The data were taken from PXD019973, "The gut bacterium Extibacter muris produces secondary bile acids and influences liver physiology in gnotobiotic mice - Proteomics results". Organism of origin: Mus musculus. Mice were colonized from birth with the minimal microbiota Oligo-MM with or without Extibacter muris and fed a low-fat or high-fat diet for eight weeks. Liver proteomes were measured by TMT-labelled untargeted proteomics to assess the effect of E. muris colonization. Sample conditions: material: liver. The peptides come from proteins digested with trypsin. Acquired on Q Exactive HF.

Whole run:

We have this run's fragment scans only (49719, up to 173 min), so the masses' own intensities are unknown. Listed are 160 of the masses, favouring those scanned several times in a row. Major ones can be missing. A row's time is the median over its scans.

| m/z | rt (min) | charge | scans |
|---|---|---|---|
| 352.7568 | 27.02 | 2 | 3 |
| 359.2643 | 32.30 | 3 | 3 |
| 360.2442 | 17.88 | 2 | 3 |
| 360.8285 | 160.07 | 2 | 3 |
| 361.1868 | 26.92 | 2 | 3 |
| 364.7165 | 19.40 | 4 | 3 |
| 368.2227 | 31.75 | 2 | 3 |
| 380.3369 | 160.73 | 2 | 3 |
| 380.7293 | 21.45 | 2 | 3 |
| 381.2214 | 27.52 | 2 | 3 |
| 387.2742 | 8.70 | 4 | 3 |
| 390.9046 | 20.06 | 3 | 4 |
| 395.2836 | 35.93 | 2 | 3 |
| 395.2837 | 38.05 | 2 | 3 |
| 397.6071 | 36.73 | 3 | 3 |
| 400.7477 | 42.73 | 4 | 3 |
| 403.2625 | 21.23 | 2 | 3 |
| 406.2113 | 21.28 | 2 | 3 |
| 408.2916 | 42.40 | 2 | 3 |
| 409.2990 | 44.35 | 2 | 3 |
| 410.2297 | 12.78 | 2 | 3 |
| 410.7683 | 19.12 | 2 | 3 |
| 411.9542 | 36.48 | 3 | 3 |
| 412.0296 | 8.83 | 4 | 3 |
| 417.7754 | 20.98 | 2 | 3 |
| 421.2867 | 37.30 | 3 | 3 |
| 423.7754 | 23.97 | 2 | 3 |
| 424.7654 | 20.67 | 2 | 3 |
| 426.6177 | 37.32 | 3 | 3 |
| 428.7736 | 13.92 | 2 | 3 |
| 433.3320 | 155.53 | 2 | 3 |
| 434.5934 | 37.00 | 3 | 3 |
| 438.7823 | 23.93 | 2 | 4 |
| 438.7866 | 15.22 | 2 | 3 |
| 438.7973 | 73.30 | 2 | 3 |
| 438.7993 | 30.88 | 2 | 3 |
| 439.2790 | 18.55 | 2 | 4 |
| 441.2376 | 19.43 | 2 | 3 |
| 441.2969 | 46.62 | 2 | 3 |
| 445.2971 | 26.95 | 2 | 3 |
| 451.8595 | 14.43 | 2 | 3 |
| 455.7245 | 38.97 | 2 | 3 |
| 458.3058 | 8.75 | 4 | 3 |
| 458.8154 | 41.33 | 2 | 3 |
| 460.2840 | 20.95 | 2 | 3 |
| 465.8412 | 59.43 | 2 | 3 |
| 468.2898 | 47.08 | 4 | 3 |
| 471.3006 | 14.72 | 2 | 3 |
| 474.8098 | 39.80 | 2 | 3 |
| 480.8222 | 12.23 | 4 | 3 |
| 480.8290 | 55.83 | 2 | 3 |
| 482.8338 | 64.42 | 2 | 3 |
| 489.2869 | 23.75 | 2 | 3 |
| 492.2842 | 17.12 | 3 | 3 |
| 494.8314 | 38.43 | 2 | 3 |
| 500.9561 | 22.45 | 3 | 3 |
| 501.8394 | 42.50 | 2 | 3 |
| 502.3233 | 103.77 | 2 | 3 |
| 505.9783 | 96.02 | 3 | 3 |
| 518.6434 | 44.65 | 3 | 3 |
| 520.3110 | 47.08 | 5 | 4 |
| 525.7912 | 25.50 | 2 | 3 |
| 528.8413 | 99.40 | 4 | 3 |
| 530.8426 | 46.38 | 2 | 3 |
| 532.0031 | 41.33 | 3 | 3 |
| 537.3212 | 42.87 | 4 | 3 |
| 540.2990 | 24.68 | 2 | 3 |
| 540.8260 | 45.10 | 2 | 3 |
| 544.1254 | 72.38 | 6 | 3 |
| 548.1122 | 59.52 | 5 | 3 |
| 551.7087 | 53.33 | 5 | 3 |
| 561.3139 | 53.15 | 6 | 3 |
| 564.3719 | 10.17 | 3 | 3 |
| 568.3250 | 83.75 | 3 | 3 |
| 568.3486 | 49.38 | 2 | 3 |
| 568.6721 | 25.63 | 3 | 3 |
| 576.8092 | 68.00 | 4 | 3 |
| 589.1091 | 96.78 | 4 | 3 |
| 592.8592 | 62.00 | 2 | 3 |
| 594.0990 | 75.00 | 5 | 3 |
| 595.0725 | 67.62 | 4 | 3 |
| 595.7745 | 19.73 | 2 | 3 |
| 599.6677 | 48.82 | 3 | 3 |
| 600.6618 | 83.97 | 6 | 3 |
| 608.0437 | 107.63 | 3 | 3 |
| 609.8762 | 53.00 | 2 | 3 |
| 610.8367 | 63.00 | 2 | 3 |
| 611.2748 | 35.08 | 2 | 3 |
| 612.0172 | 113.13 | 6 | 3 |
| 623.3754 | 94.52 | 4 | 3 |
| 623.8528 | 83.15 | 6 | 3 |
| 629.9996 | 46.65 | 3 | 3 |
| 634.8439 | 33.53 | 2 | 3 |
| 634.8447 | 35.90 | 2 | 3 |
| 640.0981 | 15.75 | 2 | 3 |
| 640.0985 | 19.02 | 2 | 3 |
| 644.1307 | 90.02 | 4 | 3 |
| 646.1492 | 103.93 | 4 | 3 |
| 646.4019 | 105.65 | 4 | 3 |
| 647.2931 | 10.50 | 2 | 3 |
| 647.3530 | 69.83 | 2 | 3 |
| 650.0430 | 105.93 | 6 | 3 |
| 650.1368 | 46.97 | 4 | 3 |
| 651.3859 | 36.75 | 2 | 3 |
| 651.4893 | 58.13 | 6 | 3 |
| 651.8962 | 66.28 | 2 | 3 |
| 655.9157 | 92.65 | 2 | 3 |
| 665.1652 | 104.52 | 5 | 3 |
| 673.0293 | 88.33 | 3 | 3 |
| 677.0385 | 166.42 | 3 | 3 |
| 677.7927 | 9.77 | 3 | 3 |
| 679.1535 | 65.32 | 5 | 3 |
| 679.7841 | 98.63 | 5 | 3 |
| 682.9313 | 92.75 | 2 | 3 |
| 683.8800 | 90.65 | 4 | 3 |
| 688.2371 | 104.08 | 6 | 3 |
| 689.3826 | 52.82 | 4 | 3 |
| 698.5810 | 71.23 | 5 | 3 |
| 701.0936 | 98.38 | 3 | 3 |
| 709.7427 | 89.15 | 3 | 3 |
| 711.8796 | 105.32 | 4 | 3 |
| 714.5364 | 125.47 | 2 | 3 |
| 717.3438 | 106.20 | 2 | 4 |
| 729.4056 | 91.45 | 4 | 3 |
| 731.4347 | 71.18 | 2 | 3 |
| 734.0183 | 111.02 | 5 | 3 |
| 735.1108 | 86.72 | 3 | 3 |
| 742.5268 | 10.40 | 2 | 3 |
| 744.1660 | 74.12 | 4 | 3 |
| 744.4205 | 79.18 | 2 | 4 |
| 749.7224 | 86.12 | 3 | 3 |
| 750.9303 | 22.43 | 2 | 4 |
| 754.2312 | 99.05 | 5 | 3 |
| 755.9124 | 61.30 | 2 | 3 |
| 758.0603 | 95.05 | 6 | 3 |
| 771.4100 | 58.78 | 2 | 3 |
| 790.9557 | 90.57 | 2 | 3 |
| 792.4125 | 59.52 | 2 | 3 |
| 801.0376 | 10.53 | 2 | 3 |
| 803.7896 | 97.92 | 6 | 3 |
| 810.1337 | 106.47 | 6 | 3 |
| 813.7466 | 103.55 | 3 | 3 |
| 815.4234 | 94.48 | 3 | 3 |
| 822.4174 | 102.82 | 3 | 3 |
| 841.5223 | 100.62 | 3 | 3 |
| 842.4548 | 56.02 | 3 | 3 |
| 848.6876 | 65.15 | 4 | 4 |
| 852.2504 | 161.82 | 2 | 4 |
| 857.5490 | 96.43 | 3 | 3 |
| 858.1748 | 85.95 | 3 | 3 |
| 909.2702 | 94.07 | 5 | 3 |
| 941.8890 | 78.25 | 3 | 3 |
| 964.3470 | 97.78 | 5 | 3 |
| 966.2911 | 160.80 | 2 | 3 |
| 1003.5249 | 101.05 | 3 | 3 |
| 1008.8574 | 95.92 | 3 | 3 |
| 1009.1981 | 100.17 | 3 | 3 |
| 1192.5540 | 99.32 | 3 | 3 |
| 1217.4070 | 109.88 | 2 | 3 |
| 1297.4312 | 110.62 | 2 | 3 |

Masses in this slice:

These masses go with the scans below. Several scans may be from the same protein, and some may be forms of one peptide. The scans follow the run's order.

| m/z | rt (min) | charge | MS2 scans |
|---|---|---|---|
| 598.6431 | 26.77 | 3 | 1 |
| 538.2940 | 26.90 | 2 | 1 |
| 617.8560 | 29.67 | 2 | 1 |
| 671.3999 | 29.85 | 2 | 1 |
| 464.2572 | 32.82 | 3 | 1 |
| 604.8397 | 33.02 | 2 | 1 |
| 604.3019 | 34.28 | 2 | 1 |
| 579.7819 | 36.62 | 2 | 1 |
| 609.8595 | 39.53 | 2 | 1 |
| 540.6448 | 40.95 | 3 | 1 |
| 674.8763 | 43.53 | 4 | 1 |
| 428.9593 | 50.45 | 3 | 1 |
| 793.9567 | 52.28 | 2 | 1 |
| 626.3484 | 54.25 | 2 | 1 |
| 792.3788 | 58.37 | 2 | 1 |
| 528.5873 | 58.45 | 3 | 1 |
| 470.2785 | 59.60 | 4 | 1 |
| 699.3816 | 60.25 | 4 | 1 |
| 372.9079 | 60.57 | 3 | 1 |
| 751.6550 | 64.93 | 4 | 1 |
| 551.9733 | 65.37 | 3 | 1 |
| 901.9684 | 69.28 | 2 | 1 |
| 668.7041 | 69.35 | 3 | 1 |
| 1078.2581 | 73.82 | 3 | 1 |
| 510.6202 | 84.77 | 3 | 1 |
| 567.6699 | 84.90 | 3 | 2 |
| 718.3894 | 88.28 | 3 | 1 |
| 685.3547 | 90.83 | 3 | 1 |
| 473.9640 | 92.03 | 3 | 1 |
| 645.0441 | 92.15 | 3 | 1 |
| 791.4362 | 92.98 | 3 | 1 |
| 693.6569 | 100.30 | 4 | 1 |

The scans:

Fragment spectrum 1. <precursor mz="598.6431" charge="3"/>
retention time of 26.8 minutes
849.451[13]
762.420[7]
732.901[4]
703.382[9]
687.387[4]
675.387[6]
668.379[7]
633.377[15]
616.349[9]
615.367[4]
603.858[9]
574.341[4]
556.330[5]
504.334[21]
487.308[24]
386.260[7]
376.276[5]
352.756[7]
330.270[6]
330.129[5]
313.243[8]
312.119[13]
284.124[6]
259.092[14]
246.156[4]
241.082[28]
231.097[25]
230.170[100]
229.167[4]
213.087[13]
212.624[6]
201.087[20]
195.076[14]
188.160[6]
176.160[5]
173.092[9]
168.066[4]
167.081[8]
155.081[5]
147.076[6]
Fragment annotation: 147.076 y1 | 504.334 y2 | 633.377 y3 | 762.420 y4 | 849.451 y5 | 603.858 y6++ | 668.379 y7++ | 732.901 y8++ | 259.092 b2 | 330.129 b3 | 487.308 y2-NH3 | 615.367 y3-H2O | 616.349 y3-NH3 | 241.082 b2-H2O | 312.119 b3-H2O | 231.097 a2 | 173.092 internal EA-CO | 201.087 internal EA | 556.330 internal EK[+229.1629]S-H2O | 574.341 internal EK[+229.1629]S | 687.387 internal AEEK[+229.1629] | 703.382 internal EEK[+229.1629]S | 230.170 whole tag
Plausible peptides:
* EEAEEK[+229.1629]SEEK[+229.1629]Q	very strong

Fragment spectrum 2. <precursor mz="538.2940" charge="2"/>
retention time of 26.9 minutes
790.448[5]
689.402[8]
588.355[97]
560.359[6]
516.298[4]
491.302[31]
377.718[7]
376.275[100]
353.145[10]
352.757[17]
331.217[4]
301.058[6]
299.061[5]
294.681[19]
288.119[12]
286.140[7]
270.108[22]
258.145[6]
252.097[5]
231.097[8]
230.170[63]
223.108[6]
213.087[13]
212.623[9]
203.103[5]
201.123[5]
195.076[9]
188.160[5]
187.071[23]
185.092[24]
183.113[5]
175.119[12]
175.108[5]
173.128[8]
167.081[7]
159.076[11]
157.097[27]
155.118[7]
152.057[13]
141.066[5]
Fragment annotation: 376.275 y1 | 491.302 y2 | 588.355 y3 | 689.402 y4 | 790.448 y5 | 157.097 b2 | 286.140 b3 | 258.145 a3 | 159.076 internal GE-CO | 175.108 internal TT-CO | 185.092 internal PD-CO | 187.071 internal GE | 203.103 internal TT | 213.087 internal PD | 231.097 internal ET | 270.108 internal GET-H2O | 288.119 internal GET | 230.170 whole tag
Plausible peptides:
* VGETTPDK[+229.1629]	very strong

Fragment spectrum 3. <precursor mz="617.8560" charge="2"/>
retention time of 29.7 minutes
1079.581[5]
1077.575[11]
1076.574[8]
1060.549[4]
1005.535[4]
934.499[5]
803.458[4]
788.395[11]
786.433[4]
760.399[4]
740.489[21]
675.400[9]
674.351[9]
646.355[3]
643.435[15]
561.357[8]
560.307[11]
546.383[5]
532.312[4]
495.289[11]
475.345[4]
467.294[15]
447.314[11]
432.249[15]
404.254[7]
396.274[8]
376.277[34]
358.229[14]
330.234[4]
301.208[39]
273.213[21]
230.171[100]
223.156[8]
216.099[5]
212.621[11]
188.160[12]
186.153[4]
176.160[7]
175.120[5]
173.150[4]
Fragment annotation: 376.277 y1 | 447.314 y2 | 561.357 y3 | 675.400 y4 | 803.458 y5 | 934.499 y6 | 301.208 b1 | 432.249 b2 | 560.307 b3 | 674.351 b4 | 788.395 b5 | 786.433 y5-NH3 | 273.213 a1 | 404.254 a2 | 532.312 a3 | 646.355 a4 | 760.399 a5 | 230.171 whole tag
Plausible peptides:
* [+229.1629]-AMQNNAK[+229.1629]	strong
Probably co-isolated: [+229.1629]-AGHPPAVK[+229.1629], charge 2, m/z 617.89; its peaks: 358.229 b2 | 475.345 y2 | 495.289 b3 | 546.383 y3 | 643.435 y4 | 740.489 y5

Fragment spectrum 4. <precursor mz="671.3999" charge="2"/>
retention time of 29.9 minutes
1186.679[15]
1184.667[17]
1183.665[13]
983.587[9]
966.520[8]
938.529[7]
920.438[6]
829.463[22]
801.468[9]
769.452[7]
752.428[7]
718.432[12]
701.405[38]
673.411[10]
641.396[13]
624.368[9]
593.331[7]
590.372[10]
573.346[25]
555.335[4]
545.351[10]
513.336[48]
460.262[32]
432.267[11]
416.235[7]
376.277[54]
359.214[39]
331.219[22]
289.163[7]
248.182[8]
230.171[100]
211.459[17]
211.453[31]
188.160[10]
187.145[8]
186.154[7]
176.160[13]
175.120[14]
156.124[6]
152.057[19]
Fragment annotation: 376.277 y1 | 513.336 y2 | 641.396 y3 | 769.452 y4 | 983.587 y6 | 359.214 b1 | 460.262 b2 | 573.346 b3 | 701.405 b4 | 829.463 b5 | 966.520 b6 | 624.368 y3-NH3 | 752.428 y4-NH3 | 555.335 b3-H2O | 331.219 a1 | 432.267 a2 | 545.351 a3 | 673.411 a4 | 801.468 a5 | 938.529 a6 | 230.171 whole tag
Plausible peptides:
* [+229.1629]-ETLQQHK[+229.1629]	very strong

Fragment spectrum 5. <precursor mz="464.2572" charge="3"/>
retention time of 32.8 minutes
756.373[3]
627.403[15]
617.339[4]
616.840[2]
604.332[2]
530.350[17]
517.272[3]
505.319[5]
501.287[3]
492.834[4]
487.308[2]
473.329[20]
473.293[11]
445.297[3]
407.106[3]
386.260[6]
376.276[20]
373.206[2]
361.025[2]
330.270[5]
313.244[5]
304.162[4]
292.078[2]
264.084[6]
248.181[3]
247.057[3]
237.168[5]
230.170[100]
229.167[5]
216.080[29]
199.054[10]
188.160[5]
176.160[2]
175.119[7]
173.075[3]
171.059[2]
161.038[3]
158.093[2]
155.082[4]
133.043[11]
Fragment annotation: 376.276 y1 | 473.329 y2 | 237.168 y2++ | 530.350 y3 | 627.403 y4 | 492.834 y5++ | 292.078 b2 | 407.106 b3 | 133.043 a1 | 264.084 a2 | 604.332 internal MDK[+229.1629] | 230.170 whole tag
Plausible peptides:
* C[+57.0215]MDK[+229.1629]PGPK[+229.1629]	very strong

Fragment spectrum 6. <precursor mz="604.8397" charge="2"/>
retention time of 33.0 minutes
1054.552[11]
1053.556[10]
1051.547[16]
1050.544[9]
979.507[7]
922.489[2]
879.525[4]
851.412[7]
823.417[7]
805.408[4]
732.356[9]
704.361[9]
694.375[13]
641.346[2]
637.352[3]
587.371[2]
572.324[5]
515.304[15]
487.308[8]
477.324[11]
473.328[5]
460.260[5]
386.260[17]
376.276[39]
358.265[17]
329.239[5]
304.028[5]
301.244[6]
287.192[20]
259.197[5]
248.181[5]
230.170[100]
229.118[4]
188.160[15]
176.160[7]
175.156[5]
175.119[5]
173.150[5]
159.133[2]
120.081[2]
Fragment annotation: 376.276 y1 | 477.324 y2 | 637.352 y3 | 694.375 y4 | 823.417 y5 | 922.489 y6 | 287.192 b1 | 386.260 b2 | 515.304 b3 | 572.324 b4 | 732.356 b5 | 805.408 y5-H2O | 259.197 a1 | 358.265 a2 | 487.308 a3 | 704.361 a5 | 229.118 internal VE | 230.170 whole tag
Plausible peptides:
* [+229.1629]-GVEGC[+57.0215]TK[+229.1629]	very strong

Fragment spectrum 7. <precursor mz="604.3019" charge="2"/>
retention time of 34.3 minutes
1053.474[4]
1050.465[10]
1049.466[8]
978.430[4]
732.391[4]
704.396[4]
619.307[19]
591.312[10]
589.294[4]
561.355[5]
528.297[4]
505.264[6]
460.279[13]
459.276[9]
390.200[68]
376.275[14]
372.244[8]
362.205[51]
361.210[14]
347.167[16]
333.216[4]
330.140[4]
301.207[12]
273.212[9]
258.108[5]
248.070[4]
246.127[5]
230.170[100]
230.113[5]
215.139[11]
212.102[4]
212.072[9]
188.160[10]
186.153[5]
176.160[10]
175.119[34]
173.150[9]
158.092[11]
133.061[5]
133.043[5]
Fragment annotation: 175.119 y1 | 347.167 y3 | 589.294 y5 | 301.207 b1 | 372.244 b2 | 459.276 b3 | 619.307 b4 | 732.391 b5 | 158.092 y1-NH3 | 330.140 y3-NH3 | 273.212 a1 | 591.312 a4 | 704.396 a5 | 133.043 imm(C(cam)) | 230.170 whole tag
Plausible peptides:
* [+229.1629]-AASC[+57.0215]LEGDR	very strong

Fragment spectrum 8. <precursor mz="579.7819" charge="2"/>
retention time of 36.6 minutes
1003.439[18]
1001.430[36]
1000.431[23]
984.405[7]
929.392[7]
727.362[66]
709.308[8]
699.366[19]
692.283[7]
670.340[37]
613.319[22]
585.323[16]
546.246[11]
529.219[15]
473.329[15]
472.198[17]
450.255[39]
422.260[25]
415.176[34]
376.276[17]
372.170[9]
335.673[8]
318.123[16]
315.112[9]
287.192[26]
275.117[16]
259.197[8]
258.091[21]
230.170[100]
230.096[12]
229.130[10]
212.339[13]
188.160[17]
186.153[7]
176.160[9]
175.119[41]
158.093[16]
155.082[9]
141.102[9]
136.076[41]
Fragment annotation: 175.119 y1 | 546.246 y5 | 709.308 y6 | 287.192 b1 | 450.255 b2 | 613.319 b3 | 670.340 b4 | 727.362 b5 | 158.093 y1-NH3 | 318.123 y2-NH3 | 415.176 y3-NH3 | 472.198 y4-NH3 | 529.219 y5-NH3 | 692.283 y6-NH3 | 259.197 a1 | 422.260 a2 | 585.323 a3 | 699.366 a5 | 155.082 internal GP | 230.096 internal PC[+57.0215]-CO | 258.091 internal PC[+57.0215] | 315.112 internal GPC[+57.0215] | 136.076 imm(Y) | 230.170 whole tag
Plausible peptides:
* [+229.1629]-GYYGGPC[+57.0215]R	very strong

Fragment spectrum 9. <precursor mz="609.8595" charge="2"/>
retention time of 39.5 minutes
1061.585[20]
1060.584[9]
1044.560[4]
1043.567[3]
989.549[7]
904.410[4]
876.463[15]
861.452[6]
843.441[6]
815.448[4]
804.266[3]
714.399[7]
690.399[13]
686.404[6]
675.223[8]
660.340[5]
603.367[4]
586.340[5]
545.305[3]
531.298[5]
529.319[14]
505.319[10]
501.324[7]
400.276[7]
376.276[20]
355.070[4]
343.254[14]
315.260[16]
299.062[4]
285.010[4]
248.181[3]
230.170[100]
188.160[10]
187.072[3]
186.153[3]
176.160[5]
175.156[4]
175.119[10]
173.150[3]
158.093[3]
Fragment annotation: 376.276 y1 | 505.319 y2 | 690.399 y4 | 876.463 y6 | 343.254 b1 | 400.276 b2 | 529.319 b3 | 586.340 b4 | 714.399 b5 | 843.441 b6 | 315.260 a1 | 501.324 a3 | 686.404 a5 | 815.448 a6 | 230.170 whole tag
Plausible peptides:
* [+229.1629]-LGEGQEK[+229.1629]	very strong

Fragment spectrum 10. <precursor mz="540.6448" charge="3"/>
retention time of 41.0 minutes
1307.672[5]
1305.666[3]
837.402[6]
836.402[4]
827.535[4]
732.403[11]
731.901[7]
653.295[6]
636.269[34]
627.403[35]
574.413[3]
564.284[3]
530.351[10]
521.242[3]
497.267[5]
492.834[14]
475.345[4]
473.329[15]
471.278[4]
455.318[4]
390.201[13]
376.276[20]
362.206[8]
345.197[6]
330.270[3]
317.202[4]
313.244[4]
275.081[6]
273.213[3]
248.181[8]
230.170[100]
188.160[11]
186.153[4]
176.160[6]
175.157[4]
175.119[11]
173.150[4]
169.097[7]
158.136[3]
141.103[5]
Relative to scan 5, the neutral mass is about 229.16 Da heavier. Recurring here: that scan's y1, y2, y3, y4 and y5++. Shifted by that mass: scan 5's b2 to 521.242, b3 to 636.269.
Fragment annotation: 376.276 y1 | 473.329 y2 | 530.351 y3 | 627.403 y4 | 492.834 y5++ | 390.201 b1 | 521.242 b2 | 636.269 b3 | 497.267 b4++ | 455.318 y2-H2O | 362.206 a1 | 230.170 whole tag
Plausible peptides:
* [+229.1629]-C[+57.0215]MDK[+229.1629]PGPK[+229.1629]	very strong

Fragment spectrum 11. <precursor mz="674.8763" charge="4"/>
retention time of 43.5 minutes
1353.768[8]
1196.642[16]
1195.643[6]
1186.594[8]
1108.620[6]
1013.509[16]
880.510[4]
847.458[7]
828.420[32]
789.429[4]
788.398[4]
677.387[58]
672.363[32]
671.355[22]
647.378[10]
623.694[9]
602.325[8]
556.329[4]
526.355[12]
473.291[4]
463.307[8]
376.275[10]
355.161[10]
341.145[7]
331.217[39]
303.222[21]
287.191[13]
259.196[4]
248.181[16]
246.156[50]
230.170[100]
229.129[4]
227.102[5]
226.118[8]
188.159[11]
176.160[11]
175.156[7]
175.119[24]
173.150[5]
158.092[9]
Fragment annotation: 175.119 y1 | 246.156 y2 | 602.325 y5 | 828.420 y7 | 1353.768 y10 | 677.387 y10++ | 789.429 y17+++ | 331.217 b1 | 556.329 b3 | 671.355 b4 | 672.363 b8++ | 623.694 b11+++ | 158.092 y1-NH3 | 229.129 y2-NH3 | 303.222 a1 | 226.118 internal PQ | 227.102 internal PE | 341.145 internal PQD | 355.161 internal PEQ | 473.291 internal K[+229.1629]D | 526.355 internal PAK[+229.1629] | 880.510 internal PAK[+229.1629]PEQ | 230.170 whole tag
Plausible peptides:
* [+229.1629]-TPQDAEK[+229.1629]DPAK[+229.1629]PEQVEAR	strong

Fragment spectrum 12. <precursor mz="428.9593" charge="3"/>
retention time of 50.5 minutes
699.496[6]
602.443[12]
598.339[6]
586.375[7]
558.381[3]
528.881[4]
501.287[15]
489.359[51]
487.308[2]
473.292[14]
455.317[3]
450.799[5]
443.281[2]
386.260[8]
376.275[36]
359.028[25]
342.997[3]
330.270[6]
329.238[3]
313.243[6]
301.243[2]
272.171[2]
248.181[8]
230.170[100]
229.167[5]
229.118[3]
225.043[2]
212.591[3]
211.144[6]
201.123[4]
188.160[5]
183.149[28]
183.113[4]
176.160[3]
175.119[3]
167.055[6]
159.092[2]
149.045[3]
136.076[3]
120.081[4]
Fragment annotation: 376.275 y1 | 489.359 y2 | 602.443 y3 | 699.496 y4 | 473.292 b3 | 586.375 b4 | 558.381 a4 | 230.170 whole tag
Plausible peptides:
* [+229.1629]-ATALPLLK[+229.1629]	very strong

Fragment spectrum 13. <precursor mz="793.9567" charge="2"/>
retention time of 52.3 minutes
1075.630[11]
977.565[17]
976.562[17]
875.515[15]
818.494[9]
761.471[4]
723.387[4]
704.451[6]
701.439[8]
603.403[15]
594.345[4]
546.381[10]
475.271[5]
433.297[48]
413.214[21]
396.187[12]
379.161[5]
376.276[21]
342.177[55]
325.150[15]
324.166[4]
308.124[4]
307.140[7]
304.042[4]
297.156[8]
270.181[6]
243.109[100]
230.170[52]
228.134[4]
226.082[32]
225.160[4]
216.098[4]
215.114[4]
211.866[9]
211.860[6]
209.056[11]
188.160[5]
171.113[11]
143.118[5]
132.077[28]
Fragment annotation: 376.276 y1 | 433.297 y2 | 546.381 y3 | 603.403 y4 | 704.451 y5 | 761.471 y6 | 818.494 y7 | 875.515 y8 | 976.562 y9 | 1075.630 y10 | 243.109 b2 | 342.177 b3 | 413.214 b4 | 226.082 b2-NH3 | 324.166 b3-H2O | 325.150 b3-NH3 | 396.187 b4-NH3 | 215.114 a2 | 143.118 internal VA-CO | 171.113 internal VA | 216.098 internal TGG | 228.134 internal QV | 270.181 internal VAV | 230.170 whole tag | 977.565 y9 isotope
Plausible peptides:
* NQVAVVTGGGTGIGK[+229.1629]	very strong

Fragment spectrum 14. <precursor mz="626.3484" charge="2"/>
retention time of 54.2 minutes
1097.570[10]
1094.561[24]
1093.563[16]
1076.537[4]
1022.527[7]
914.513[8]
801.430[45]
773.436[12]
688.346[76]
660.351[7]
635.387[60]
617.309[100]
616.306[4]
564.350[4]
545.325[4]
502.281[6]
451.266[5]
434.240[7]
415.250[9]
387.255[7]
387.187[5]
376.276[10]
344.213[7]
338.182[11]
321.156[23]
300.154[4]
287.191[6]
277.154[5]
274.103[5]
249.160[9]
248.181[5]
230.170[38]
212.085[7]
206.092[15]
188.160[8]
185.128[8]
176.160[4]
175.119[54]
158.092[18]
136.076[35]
Fragment annotation: 175.119 y1 | 338.182 y2 | 451.266 y3 | 564.350 y4 | 635.387 y5 | 287.191 b1 | 344.213 b2 | 415.250 b3 | 502.281 b4 | 617.309 b5 | 688.346 b6 | 801.430 b7 | 914.513 b8 | 158.092 y1-NH3 | 321.156 y2-NH3 | 434.240 y3-NH3 | 387.255 a3 | 660.351 a6 | 773.436 a7 | 185.128 internal AL | 249.160 internal LY-CO | 274.103 internal ASD | 277.154 internal LY | 300.154 internal DAL | 387.187 internal SDAL | 136.076 imm(Y) | 230.170 whole tag
Plausible peptides:
* [+229.1629]-GGASDALLYR	very strong

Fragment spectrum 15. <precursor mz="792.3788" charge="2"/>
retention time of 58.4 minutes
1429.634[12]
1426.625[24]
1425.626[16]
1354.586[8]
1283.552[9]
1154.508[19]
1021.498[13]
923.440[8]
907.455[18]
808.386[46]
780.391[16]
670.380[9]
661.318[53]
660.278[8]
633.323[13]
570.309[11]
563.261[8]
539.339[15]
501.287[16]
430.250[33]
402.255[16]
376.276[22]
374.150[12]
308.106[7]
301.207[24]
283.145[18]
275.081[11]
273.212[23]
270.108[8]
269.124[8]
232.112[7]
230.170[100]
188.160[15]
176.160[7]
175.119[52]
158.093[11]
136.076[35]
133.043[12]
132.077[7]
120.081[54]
Fragment annotation: 175.119 y1 | 563.261 y4 | 923.440 y7 | 1154.508 y9 | 1283.552 y10 | 301.207 b1 | 430.250 b2 | 501.287 b3 | 661.318 b4 | 808.386 b5 | 907.455 b6 | 1021.498 b7 | 158.093 y1-NH3 | 660.278 y5-NH3 | 273.212 a1 | 402.255 a2 | 633.323 a4 | 780.391 a5 | 275.081 internal NC[+57.0215] | 308.106 internal C[+57.0215]F | 374.150 internal VNC[+57.0215] | 120.081 imm(F) | 133.043 imm(C(cam)) | 230.170 whole tag
Plausible peptides:
* [+229.1629]-AEAC[+57.0215]FVNC[+57.0215]VER	very strong

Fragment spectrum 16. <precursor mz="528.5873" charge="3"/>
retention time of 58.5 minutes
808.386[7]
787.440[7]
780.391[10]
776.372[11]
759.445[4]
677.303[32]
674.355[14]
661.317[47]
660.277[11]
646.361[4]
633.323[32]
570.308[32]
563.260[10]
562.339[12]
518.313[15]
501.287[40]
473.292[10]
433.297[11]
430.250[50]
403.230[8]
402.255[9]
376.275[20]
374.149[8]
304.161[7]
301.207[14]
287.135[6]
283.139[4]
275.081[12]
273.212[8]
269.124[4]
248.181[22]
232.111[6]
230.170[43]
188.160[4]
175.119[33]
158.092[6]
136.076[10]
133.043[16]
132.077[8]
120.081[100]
Same neutral mass as scan 15, at another charge and at about the same time. Recurring here: that scan's b1, b2, b3, b4, b5, y1 and y4.
Fragment annotation: 175.119 y1 | 304.161 y2 | 403.230 y3 | 563.260 y4 | 677.303 y5 | 776.372 y6 | 301.207 b1 | 430.250 b2 | 501.287 b3 | 661.317 b4 | 808.386 b5 | 158.092 y1-NH3 | 287.135 y2-NH3 | 660.277 y5-NH3 | 273.212 a1 | 402.255 a2 | 473.292 a3 | 633.323 a4 | 780.391 a5 | 275.081 internal NC[+57.0215] | 374.149 internal VNC[+57.0215] | 120.081 imm(F) | 133.043 imm(C(cam)) | 230.170 whole tag
Plausible peptides:
* [+229.1629]-AEAC[+57.0215]FVNC[+57.0215]VER	very strong

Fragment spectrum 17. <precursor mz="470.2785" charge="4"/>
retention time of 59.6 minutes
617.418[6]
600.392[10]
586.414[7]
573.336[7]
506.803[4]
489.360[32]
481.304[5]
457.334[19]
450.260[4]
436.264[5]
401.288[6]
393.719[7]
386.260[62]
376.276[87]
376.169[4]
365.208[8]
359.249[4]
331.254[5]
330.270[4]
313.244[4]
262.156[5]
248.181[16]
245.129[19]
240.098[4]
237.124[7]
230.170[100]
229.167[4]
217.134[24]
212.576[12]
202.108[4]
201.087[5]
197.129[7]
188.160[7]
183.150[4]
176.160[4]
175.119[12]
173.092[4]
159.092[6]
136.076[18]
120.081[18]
Fragment annotation: 376.276 y1 | 489.360 y2 | 617.418 y3 | 457.334 b2 | 359.249 y1-NH3 | 600.392 y3-NH3 | 376.169 internal PFM | 120.081 imm(F) | 230.170 whole tag
Plausible peptides:
* VK[+229.1629]PFMTGAAEQIK[+229.1629]	moderate

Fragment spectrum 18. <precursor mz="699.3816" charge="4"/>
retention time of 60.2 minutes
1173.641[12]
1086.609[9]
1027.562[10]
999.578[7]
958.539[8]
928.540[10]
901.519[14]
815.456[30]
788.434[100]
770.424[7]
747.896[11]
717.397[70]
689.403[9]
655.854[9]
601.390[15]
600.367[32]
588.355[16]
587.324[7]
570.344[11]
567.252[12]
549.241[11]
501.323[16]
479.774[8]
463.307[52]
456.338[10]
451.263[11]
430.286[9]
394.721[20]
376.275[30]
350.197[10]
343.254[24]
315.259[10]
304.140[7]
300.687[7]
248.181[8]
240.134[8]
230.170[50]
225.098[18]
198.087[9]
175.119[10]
Fragment annotation: 376.275 y1 | 463.307 y2 | 600.367 y3 | 300.687 y3++ | 815.456 y5 | 928.540 y6 | 999.578 y7 | 1086.609 y8 | 1173.641 y9 | 587.324 y9++ | 655.854 y10++ | 747.896 y12++ | 343.254 b1 | 430.286 b2 | 501.323 b3 | 588.355 b4 | 717.397 b5 | 788.434 b6 | 901.519 b7 | 958.539 b8 | 570.344 b4-H2O | 770.424 b6-H2O | 1027.562 b9-H2O | 315.259 a1 | 689.403 a5 | 225.098 internal SH | 567.252 internal PSHSSA | 230.170 whole tag
Plausible peptides:
* [+229.1629]-LSASEALGSAALPSHSSAISQHSK[+229.1629]	very strong

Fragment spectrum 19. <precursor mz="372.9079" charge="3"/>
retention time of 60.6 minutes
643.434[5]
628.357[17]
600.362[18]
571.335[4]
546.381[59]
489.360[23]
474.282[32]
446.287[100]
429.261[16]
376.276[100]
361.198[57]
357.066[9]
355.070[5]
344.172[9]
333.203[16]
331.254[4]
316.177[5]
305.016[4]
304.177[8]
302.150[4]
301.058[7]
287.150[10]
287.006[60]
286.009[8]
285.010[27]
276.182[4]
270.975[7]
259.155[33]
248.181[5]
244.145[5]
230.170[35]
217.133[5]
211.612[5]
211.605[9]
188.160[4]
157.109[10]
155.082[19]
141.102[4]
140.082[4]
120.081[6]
Fragment annotation: 376.276 y1 | 489.360 y2 | 546.381 y3 | 643.434 y4 | 304.177 b2 | 361.198 b3 | 474.282 b4 | 571.335 b5 | 628.357 b6 | 287.150 b2-NH3 | 344.172 b3-NH3 | 276.182 a2 | 333.203 a3 | 446.287 a4 | 600.362 a6 | 155.082 internal PG | 120.081 imm(F) | 230.170 whole tag
Plausible peptides:
* RFGIPGLK[+229.1629]	very strong

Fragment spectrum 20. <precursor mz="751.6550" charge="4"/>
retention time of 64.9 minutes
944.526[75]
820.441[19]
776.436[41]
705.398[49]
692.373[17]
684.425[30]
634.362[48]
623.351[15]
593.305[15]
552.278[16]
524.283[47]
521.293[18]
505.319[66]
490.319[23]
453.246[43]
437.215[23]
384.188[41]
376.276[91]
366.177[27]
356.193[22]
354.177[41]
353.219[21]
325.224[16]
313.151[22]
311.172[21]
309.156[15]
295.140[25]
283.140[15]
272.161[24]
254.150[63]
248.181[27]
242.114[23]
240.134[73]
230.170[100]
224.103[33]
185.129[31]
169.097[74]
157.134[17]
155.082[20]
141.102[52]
Fragment annotation: 376.276 y1 | 505.319 y2 | 634.362 y3 | 705.398 y4 | 776.436 y5 | 944.526 y7 | 185.129 b2 | 272.161 b3 | 254.150 b3-H2O | 353.219 b4-H2O | 157.134 a2 | 224.103 internal PGS-H2O | 240.134 internal AAP | 242.114 internal PGS | 283.140 internal PAGG | 311.172 internal AAPA | 313.151 internal APGS | 354.177 internal PAGGA | 384.188 internal PGSAA | 453.246 internal PAGGAV | 230.170 whole tag
Plausible peptides:
* LASVPAGGAVAVSAAPGSAAPAAGSAPAAAEEK[+229.1629]	strong

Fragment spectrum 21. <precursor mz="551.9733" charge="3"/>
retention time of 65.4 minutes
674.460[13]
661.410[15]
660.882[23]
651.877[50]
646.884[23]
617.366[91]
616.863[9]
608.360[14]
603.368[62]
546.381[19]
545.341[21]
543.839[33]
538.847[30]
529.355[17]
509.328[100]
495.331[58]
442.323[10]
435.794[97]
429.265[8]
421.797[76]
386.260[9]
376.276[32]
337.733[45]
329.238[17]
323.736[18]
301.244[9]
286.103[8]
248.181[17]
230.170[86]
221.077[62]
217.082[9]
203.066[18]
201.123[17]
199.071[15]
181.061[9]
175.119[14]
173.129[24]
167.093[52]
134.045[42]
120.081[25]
Fragment annotation: 134.045 y1 | 221.077 y2 | 674.460 b2 | 337.733 b2++ | 386.260 b3++ | 435.794 b4++ | 509.328 b5++ | 617.366 b7++ | 660.882 b8++ | 203.066 y2-H2O | 543.839 b6-H2O++ | 608.360 b7-H2O++ | 651.877 b8-H2O++ | 173.129 internal SL-CO | 199.071 internal SE-H2O | 201.123 internal SL | 217.082 internal SE | 120.081 imm(F) | 230.170 whole tag
Plausible peptides:
* [+229.1629]-SK[+229.1629]PVFSESLSD	very strong

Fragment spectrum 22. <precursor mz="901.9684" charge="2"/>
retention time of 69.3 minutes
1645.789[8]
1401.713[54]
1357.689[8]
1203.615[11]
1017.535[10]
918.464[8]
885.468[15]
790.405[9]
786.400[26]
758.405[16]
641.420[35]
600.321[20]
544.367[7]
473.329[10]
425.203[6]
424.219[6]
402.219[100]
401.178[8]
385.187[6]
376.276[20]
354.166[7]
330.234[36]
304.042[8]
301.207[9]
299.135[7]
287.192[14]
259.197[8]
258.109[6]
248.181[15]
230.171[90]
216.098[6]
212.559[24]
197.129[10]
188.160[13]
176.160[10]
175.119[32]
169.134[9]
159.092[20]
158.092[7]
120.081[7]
Fragment annotation: 175.119 y1 | 790.405 y7 | 918.464 y8 | 1017.535 y9 | 1203.615 y10 | 1401.713 y12 | 287.192 b1 | 402.219 b2 | 600.321 b4 | 786.400 b5 | 885.468 b6 | 158.092 y1-NH3 | 401.178 y3-NH3 | 259.197 a1 | 758.405 a5 | 216.098 internal QS | 385.187 internal PTW | 159.092 imm(W) | 230.171 whole tag
Plausible peptides:
* [+229.1629]-GDPTWVQSTIANER	very strong

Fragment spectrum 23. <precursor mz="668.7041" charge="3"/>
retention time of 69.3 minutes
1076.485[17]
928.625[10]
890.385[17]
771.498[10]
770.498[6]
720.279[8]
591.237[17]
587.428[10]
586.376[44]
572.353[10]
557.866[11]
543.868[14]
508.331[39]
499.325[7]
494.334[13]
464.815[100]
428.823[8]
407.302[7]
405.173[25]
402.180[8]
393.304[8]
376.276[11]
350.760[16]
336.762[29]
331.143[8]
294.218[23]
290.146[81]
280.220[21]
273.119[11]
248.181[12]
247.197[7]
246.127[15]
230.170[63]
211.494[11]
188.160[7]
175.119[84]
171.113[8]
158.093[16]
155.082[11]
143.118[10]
Fragment annotation: 175.119 y1 | 290.146 y2 | 405.173 y3 | 591.237 y5 | 720.279 y6 | 890.385 y8 | 1076.485 y10 | 587.428 b1 | 294.218 b1++ | 350.760 b2++ | 407.302 b3++ | 928.625 b4 | 464.815 b4++ | 508.331 b5++ | 557.866 b6++ | 586.376 b7++ | 158.093 y1-NH3 | 273.119 y2-NH3 | 499.325 b5-H2O++ | 143.118 internal GI-CO | 171.113 internal GI | 230.170 whole tag
Plausible peptides:
* [+229.1629]-K[+229.1629]ILDSVGIEADDDR	very strong

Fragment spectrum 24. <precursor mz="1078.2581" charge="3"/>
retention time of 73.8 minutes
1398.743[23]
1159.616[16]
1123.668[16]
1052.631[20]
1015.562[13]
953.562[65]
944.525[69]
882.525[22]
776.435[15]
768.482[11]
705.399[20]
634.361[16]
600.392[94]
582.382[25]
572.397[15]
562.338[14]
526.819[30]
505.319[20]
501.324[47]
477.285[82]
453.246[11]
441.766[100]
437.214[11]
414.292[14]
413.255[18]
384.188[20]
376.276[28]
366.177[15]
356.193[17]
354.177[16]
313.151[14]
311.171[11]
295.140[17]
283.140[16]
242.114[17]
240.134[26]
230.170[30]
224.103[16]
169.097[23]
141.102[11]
Compared with scan 20, this peptide measures about 229.16 Da heavier. Recurring here: that scan's y1, y2, y3, y4, y5 and y7. Moved by the same mass: that scan's b2 to 414.292, b3 to 501.324.
Fragment annotation: 376.276 y1 | 505.319 y2 | 634.361 y3 | 705.399 y4 | 776.435 y5 | 944.525 y7 | 1015.562 y8 | 1159.616 y10 | 1398.743 y13 | 414.292 b2 | 501.324 b3 | 600.392 b4 | 768.482 b6 | 882.525 b8 | 953.562 b9 | 1052.631 b10 | 1123.668 b11 | 582.382 b4-H2O | 572.397 a4 | 141.102 internal PA-CO | 169.097 internal PA | 224.103 internal PGS-H2O | 240.134 internal AAP | 242.114 internal PGS | 283.140 internal PAGG | 311.171 internal AAPA | 313.151 internal APGS | 354.177 internal PAGGA | 384.188 internal PGSAA | 453.246 internal PAGGAV | 230.170 whole tag
Plausible peptides:
* [+229.1629]-LASVPAGGAVAVSAAPGSAAPAAGSAPAAAEEK[+229.1629]	very strong

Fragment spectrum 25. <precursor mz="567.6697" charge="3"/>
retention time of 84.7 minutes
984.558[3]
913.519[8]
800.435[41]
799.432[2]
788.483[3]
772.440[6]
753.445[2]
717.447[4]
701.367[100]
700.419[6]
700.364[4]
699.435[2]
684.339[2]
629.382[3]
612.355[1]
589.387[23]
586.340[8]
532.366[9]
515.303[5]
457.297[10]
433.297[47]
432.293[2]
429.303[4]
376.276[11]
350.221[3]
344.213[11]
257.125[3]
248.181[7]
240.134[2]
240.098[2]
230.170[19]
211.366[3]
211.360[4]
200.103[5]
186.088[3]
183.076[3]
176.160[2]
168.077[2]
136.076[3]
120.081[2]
Fragment annotation: 376.276 y1 | 433.297 y2 | 532.366 y3 | 589.387 y4 | 717.447 y5 | 788.483 y6 | 344.213 b1 | 457.297 b2 | 586.340 b3 | 701.367 b4 | 800.435 b5 | 913.519 b6 | 984.558 b7 | 700.419 y5-NH3 | 684.339 b4-NH3 | 429.303 a2 | 772.440 a5 | 186.088 internal QG | 200.103 internal AQ | 257.125 internal AQG | 230.170 whole tag
Plausible peptides:
* [+229.1629]-NIEDVIAQGVGK[+229.1629]	very strong

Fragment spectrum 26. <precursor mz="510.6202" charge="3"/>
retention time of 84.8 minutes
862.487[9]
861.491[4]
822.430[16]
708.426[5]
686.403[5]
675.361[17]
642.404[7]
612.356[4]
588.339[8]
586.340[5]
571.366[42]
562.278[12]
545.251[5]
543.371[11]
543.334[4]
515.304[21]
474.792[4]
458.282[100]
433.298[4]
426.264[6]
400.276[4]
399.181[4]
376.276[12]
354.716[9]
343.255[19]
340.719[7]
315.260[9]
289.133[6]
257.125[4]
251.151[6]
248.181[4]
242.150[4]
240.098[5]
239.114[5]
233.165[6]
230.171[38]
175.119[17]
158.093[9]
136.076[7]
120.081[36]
Fragment annotation: 175.119 y1 | 562.278 y4 | 675.361 y5 | 822.430 y6 | 343.255 b1 | 458.282 b2 | 571.366 b3 | 708.426 b4 | 354.716 b4++ | 158.093 y1-NH3 | 289.133 y2-NH3 | 545.251 y4-NH3 | 315.260 a1 | 543.371 a3 | 242.150 internal LQ | 251.151 internal LH | 257.125 internal QQ | 120.081 imm(F) | 230.171 whole tag
Plausible peptides:
* [+229.1629]-IDLHFLQQMR	very strong

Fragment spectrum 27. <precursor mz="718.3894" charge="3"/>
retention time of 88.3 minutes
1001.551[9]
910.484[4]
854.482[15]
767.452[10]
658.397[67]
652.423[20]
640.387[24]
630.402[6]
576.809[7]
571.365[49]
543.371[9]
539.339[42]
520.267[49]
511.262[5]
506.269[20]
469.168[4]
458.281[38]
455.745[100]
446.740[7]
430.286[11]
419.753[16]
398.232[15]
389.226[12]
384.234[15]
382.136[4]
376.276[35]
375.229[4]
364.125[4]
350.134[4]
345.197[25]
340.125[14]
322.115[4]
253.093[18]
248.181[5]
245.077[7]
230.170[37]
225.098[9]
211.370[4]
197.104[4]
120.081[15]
Fragment annotation: 376.276 y1 | 539.339 y2 | 652.423 y3 | 767.452 y4 | 854.482 y5 | 1001.551 y6 | 345.197 b1 | 458.281 b2 | 571.365 b3 | 658.397 b4 | 398.232 b5++ | 910.484 b6 | 455.745 b6++ | 520.267 b7++ | 576.809 b8++ | 640.387 b4-H2O | 389.226 b5-H2O++ | 446.740 b6-H2O++ | 511.262 b7-H2O++ | 430.286 a2 | 543.371 a3 | 630.402 a4 | 197.104 internal SH-CO | 225.098 internal SH | 245.077 internal DE | 253.093 internal HD | 322.115 internal SHD-H2O | 340.125 internal SHD | 350.134 internal FSD | 364.125 internal HDE-H2O | 382.136 internal HDE | 469.168 internal SHDE | 120.081 imm(F) | 230.170 whole tag
Plausible peptides:
* [+229.1629]-DLISHDELFSDIYK[+229.1629]	very strong

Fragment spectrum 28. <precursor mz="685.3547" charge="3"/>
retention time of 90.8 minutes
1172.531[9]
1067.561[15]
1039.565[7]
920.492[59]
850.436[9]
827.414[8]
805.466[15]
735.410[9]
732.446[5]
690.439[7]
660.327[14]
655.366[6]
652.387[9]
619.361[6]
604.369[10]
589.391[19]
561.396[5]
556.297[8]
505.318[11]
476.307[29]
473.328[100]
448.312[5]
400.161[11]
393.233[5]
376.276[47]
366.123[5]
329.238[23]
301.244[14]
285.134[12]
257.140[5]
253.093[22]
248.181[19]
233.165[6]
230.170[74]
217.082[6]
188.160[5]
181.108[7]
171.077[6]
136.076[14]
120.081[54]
Fragment annotation: 376.276 y1 | 473.328 y2 | 604.369 y3 | 735.410 y4 | 850.436 y5 | 329.238 b1 | 476.307 b2 | 589.391 b3 | 690.439 b4 | 805.466 b5 | 920.492 b6 | 1067.561 b7 | 660.327 b9++ | 301.244 a1 | 448.312 a2 | 561.396 a3 | 1039.565 a7 | 217.082 internal TD | 253.093 internal HD | 257.140 internal FH-CO | 285.134 internal FH | 400.161 internal DFH | 120.081 imm(F) | 230.170 whole tag
Plausible peptides:
* [+229.1629]-VFITDDFHDMMPK[+229.1629]	very strong

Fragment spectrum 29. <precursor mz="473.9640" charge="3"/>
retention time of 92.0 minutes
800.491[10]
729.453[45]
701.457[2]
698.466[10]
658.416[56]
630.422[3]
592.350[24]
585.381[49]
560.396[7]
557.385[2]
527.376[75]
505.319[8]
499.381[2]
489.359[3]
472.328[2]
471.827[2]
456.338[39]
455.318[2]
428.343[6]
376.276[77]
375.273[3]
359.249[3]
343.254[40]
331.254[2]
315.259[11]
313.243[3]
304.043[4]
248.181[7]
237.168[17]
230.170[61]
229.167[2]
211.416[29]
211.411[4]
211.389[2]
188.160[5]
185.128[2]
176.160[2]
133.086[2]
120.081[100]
Fragment annotation: 376.276 y1 | 237.168 y2++ | 343.254 b1 | 456.338 b2 | 527.376 b3 | 658.416 b4 | 729.453 b5 | 800.491 b6 | 359.249 y1-NH3 | 455.318 y2-H2O | 315.259 a1 | 428.343 a2 | 499.381 a3 | 630.422 a4 | 701.457 a5 | 185.128 internal LA | 120.081 imm(F) | 230.170 whole tag
Plausible peptides:
* [+229.1629]-LLAMAAFPK[+229.1629]	very strong

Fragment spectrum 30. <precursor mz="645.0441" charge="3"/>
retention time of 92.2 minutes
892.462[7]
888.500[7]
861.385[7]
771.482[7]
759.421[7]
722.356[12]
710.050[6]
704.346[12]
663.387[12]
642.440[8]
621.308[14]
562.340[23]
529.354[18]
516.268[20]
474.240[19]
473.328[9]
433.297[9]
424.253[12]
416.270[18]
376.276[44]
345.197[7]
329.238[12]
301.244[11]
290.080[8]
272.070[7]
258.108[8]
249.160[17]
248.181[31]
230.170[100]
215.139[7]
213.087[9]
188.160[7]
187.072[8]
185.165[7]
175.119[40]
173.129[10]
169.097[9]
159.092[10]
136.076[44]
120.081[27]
Fragment annotation: 175.119 y1 | 424.253 y4++ | 329.238 b1 | 416.270 b2 | 529.354 b3 | 642.440 b4 | 771.482 b5 | 301.244 a1 | 159.092 imm(W) | 230.170 whole tag
Plausible peptides:
* [+229.1629]-VSILESLDK[+229.1629]WER	very strong

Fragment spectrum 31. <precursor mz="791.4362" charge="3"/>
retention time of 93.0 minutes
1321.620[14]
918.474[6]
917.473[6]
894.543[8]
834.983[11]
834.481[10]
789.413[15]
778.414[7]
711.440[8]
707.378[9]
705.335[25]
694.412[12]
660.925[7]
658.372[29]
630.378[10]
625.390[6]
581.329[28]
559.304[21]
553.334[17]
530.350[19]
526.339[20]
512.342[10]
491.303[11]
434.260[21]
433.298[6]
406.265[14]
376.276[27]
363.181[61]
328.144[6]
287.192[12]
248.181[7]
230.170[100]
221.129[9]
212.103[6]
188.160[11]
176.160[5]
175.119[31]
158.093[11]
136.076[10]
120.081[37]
Fragment annotation: 175.119 y1 | 363.181 y3 | 705.335 y6 | 1321.620 y12 | 287.192 b1 | 434.260 b2 | 581.329 b3 | 694.412 b4 | 526.339 b5++ | 625.390 b7++ | 834.481 b11++ | 158.093 y1-NH3 | 406.265 a2 | 553.334 a3 | 120.081 imm(F) | 230.170 whole tag | 834.983 b11++ isotope
Plausible peptides:
* [+229.1629]-GFFIK[+229.1629]PTVFGDVQDGMR	very strong

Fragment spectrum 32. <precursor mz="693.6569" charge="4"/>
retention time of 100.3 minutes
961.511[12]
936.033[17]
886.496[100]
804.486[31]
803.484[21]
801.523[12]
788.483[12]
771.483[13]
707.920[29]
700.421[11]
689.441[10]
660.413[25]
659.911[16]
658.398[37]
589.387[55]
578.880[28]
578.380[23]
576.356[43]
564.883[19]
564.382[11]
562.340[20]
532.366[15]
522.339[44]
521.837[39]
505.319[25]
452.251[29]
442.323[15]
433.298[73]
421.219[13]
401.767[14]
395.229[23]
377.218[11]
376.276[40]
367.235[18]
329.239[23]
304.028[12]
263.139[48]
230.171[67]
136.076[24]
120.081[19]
Against scan 25, the neutral mass is about 1070.61 Da heavier. Recurring here: that scan's y1, y2, y3, y4 and y6.
Fragment annotation: 376.276 y1 | 433.298 y2 | 532.366 y3 | 589.387 y4 | 788.483 y6 | 329.239 b1 | 442.323 b2 | 658.398 b4 | 771.483 b5 | 707.920 b9++ | 886.496 b12++ | 936.033 b13++ | 700.421 y5-NH3 | 230.171 whole tag
Plausible peptides:
* [+229.1629]-VISELNGK[+229.1629]N[+0.9840]IEDVIAQGVGK[+229.1629]	weak
* [+229.1629]-VISELN[+0.9840]GK[+229.1629]NIEDVIAQGVGK[+229.1629]	very weak

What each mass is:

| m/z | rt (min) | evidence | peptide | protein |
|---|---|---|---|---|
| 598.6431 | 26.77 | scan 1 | EEAEEK[+229.1629]SEEK[+229.1629]Q | Ranbp1 |
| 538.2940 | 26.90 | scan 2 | VGETTPDK[+229.1629] | Ndufv2 |
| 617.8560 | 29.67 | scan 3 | [+229.1629]-AMQNNAK[+229.1629] | Adrm1 |
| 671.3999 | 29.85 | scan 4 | [+229.1629]-ETLQQHK[+229.1629] | Hsp90b1 |
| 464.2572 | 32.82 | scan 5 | C[+57.0215]MDK[+229.1629]PGPK[+229.1629] | Timm8a1 |
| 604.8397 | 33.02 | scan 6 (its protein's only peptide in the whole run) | [+229.1629]-GVEGC[+57.0215]TK[+229.1629] | Cd81 (rests on one peptide) |
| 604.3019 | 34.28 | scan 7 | [+229.1629]-AASC[+57.0215]LEGDR | Pgls |
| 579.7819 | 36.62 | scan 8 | [+229.1629]-GYYGGPC[+57.0215]R | Hoga1 |
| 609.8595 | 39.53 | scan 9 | [+229.1629]-LGEGQEK[+229.1629] | Plin3 |
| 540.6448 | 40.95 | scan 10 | [+229.1629]-C[+57.0215]MDK[+229.1629]PGPK[+229.1629] | Timm8a1 |
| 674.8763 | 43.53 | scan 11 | [+229.1629]-TPQDAEK[+229.1629]DPAK[+229.1629]PEQVEAR | Plin3 |
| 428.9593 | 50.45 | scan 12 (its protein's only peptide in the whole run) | [+229.1629]-ATALPLLK[+229.1629] | Rcl1 (rests on one peptide) |
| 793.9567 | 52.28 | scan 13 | NQVAVVTGGGTGIGK[+229.1629] | Pecr |
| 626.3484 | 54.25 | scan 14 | [+229.1629]-GGASDALLYR | Cox7a2 |
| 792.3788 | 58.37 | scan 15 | [+229.1629]-AEAC[+57.0215]FVNC[+57.0215]VER | Timm8a1 |
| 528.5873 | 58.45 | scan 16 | [+229.1629]-AEAC[+57.0215]FVNC[+57.0215]VER | Timm8a1 |
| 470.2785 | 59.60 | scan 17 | VK[+229.1629]PFMTGAAEQIK[+229.1629] (uncertain) | Tpt1, if the peptide is right |
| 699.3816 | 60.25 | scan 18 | [+229.1629]-LSASEALGSAALPSHSSAISQHSK[+229.1629] | Kgd4 |
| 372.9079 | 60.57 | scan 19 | RFGIPGLK[+229.1629] | Hoga1 |
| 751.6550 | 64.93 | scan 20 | LASVPAGGAVAVSAAPGSAAPAAGSAPAAAEEK[+229.1629] | Rplp2 |
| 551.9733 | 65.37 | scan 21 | [+229.1629]-SK[+229.1629]PVFSESLSD | Timm8a1 |
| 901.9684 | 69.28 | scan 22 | [+229.1629]-GDPTWVQSTIANER | Sult2a8 |
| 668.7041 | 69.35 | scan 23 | [+229.1629]-K[+229.1629]ILDSVGIEADDDR | Rplp2 |
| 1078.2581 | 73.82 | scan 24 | [+229.1629]-LASVPAGGAVAVSAAPGSAAPAAGSAPAAAEEK[+229.1629] | Rplp2 |
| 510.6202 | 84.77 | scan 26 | [+229.1629]-IDLHFLQQMR | Nit1 |
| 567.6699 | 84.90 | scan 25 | [+229.1629]-NIEDVIAQGVGK[+229.1629] | Rplp2 |
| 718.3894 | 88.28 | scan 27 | [+229.1629]-DLISHDELFSDIYK[+229.1629] | Tpt1 |
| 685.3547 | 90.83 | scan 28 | [+229.1629]-VFITDDFHDMMPK[+229.1629] | Hsp90b1 |
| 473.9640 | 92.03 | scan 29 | [+229.1629]-LLAMAAFPK[+229.1629] | Cox7a2 |
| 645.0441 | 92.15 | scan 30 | [+229.1629]-VSILESLDK[+229.1629]WER | Prkar1a |
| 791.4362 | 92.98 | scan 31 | [+229.1629]-GFFIK[+229.1629]PTVFGDVQDGMR | Aldh1b1 |
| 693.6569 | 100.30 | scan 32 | [+229.1629]-VISELNGK[+229.1629]N[+0.9840]IEDVIAQGVGK[+229.1629] (site uncertain) | Rplp2 |

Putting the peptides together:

- Scans 4 and 28: 2 peptides of Endoplasmin (Hsp90b1, P08113). These scans cover residues 416-428 and 449-455 of its 802 residues.
- Scans 5, 10, 15, 16 and 21: 3 peptides of Mitochondrial import inner membrane translocase subunit Tim8 A (Timm8a1, Q9WVA2). These scans cover residues 47-54, 59-69 and 87-97 of its 97 residues.
- Scans 8 and 19: 2 peptides of 4-hydroxy-2-oxoglutarate aldolase, mitochondrial (Hoga1, Q9DCU9). These scans cover residues 276-283 and 290-297 of its 321 residues.
- Scans 9 and 11: 2 peptides of Perilipin-3 (Plin3, Q9DBG5). These scans cover residues 294-300 and 312-329 of its 437 residues.
- Scans 14 and 29: 2 peptides of Cytochrome c oxidase subunit 7A2, mitochondrial (Cox7a2, P48771). These scans cover residues 47-56 and 72-80 of its 83 residues.
- Scans 20, 23, 24, 25 and 32: 4 peptides of Large ribosomal subunit protein P2 (Rplp2, P99027). These scans cover residues 25-38 and 42-94 of its 115 residues.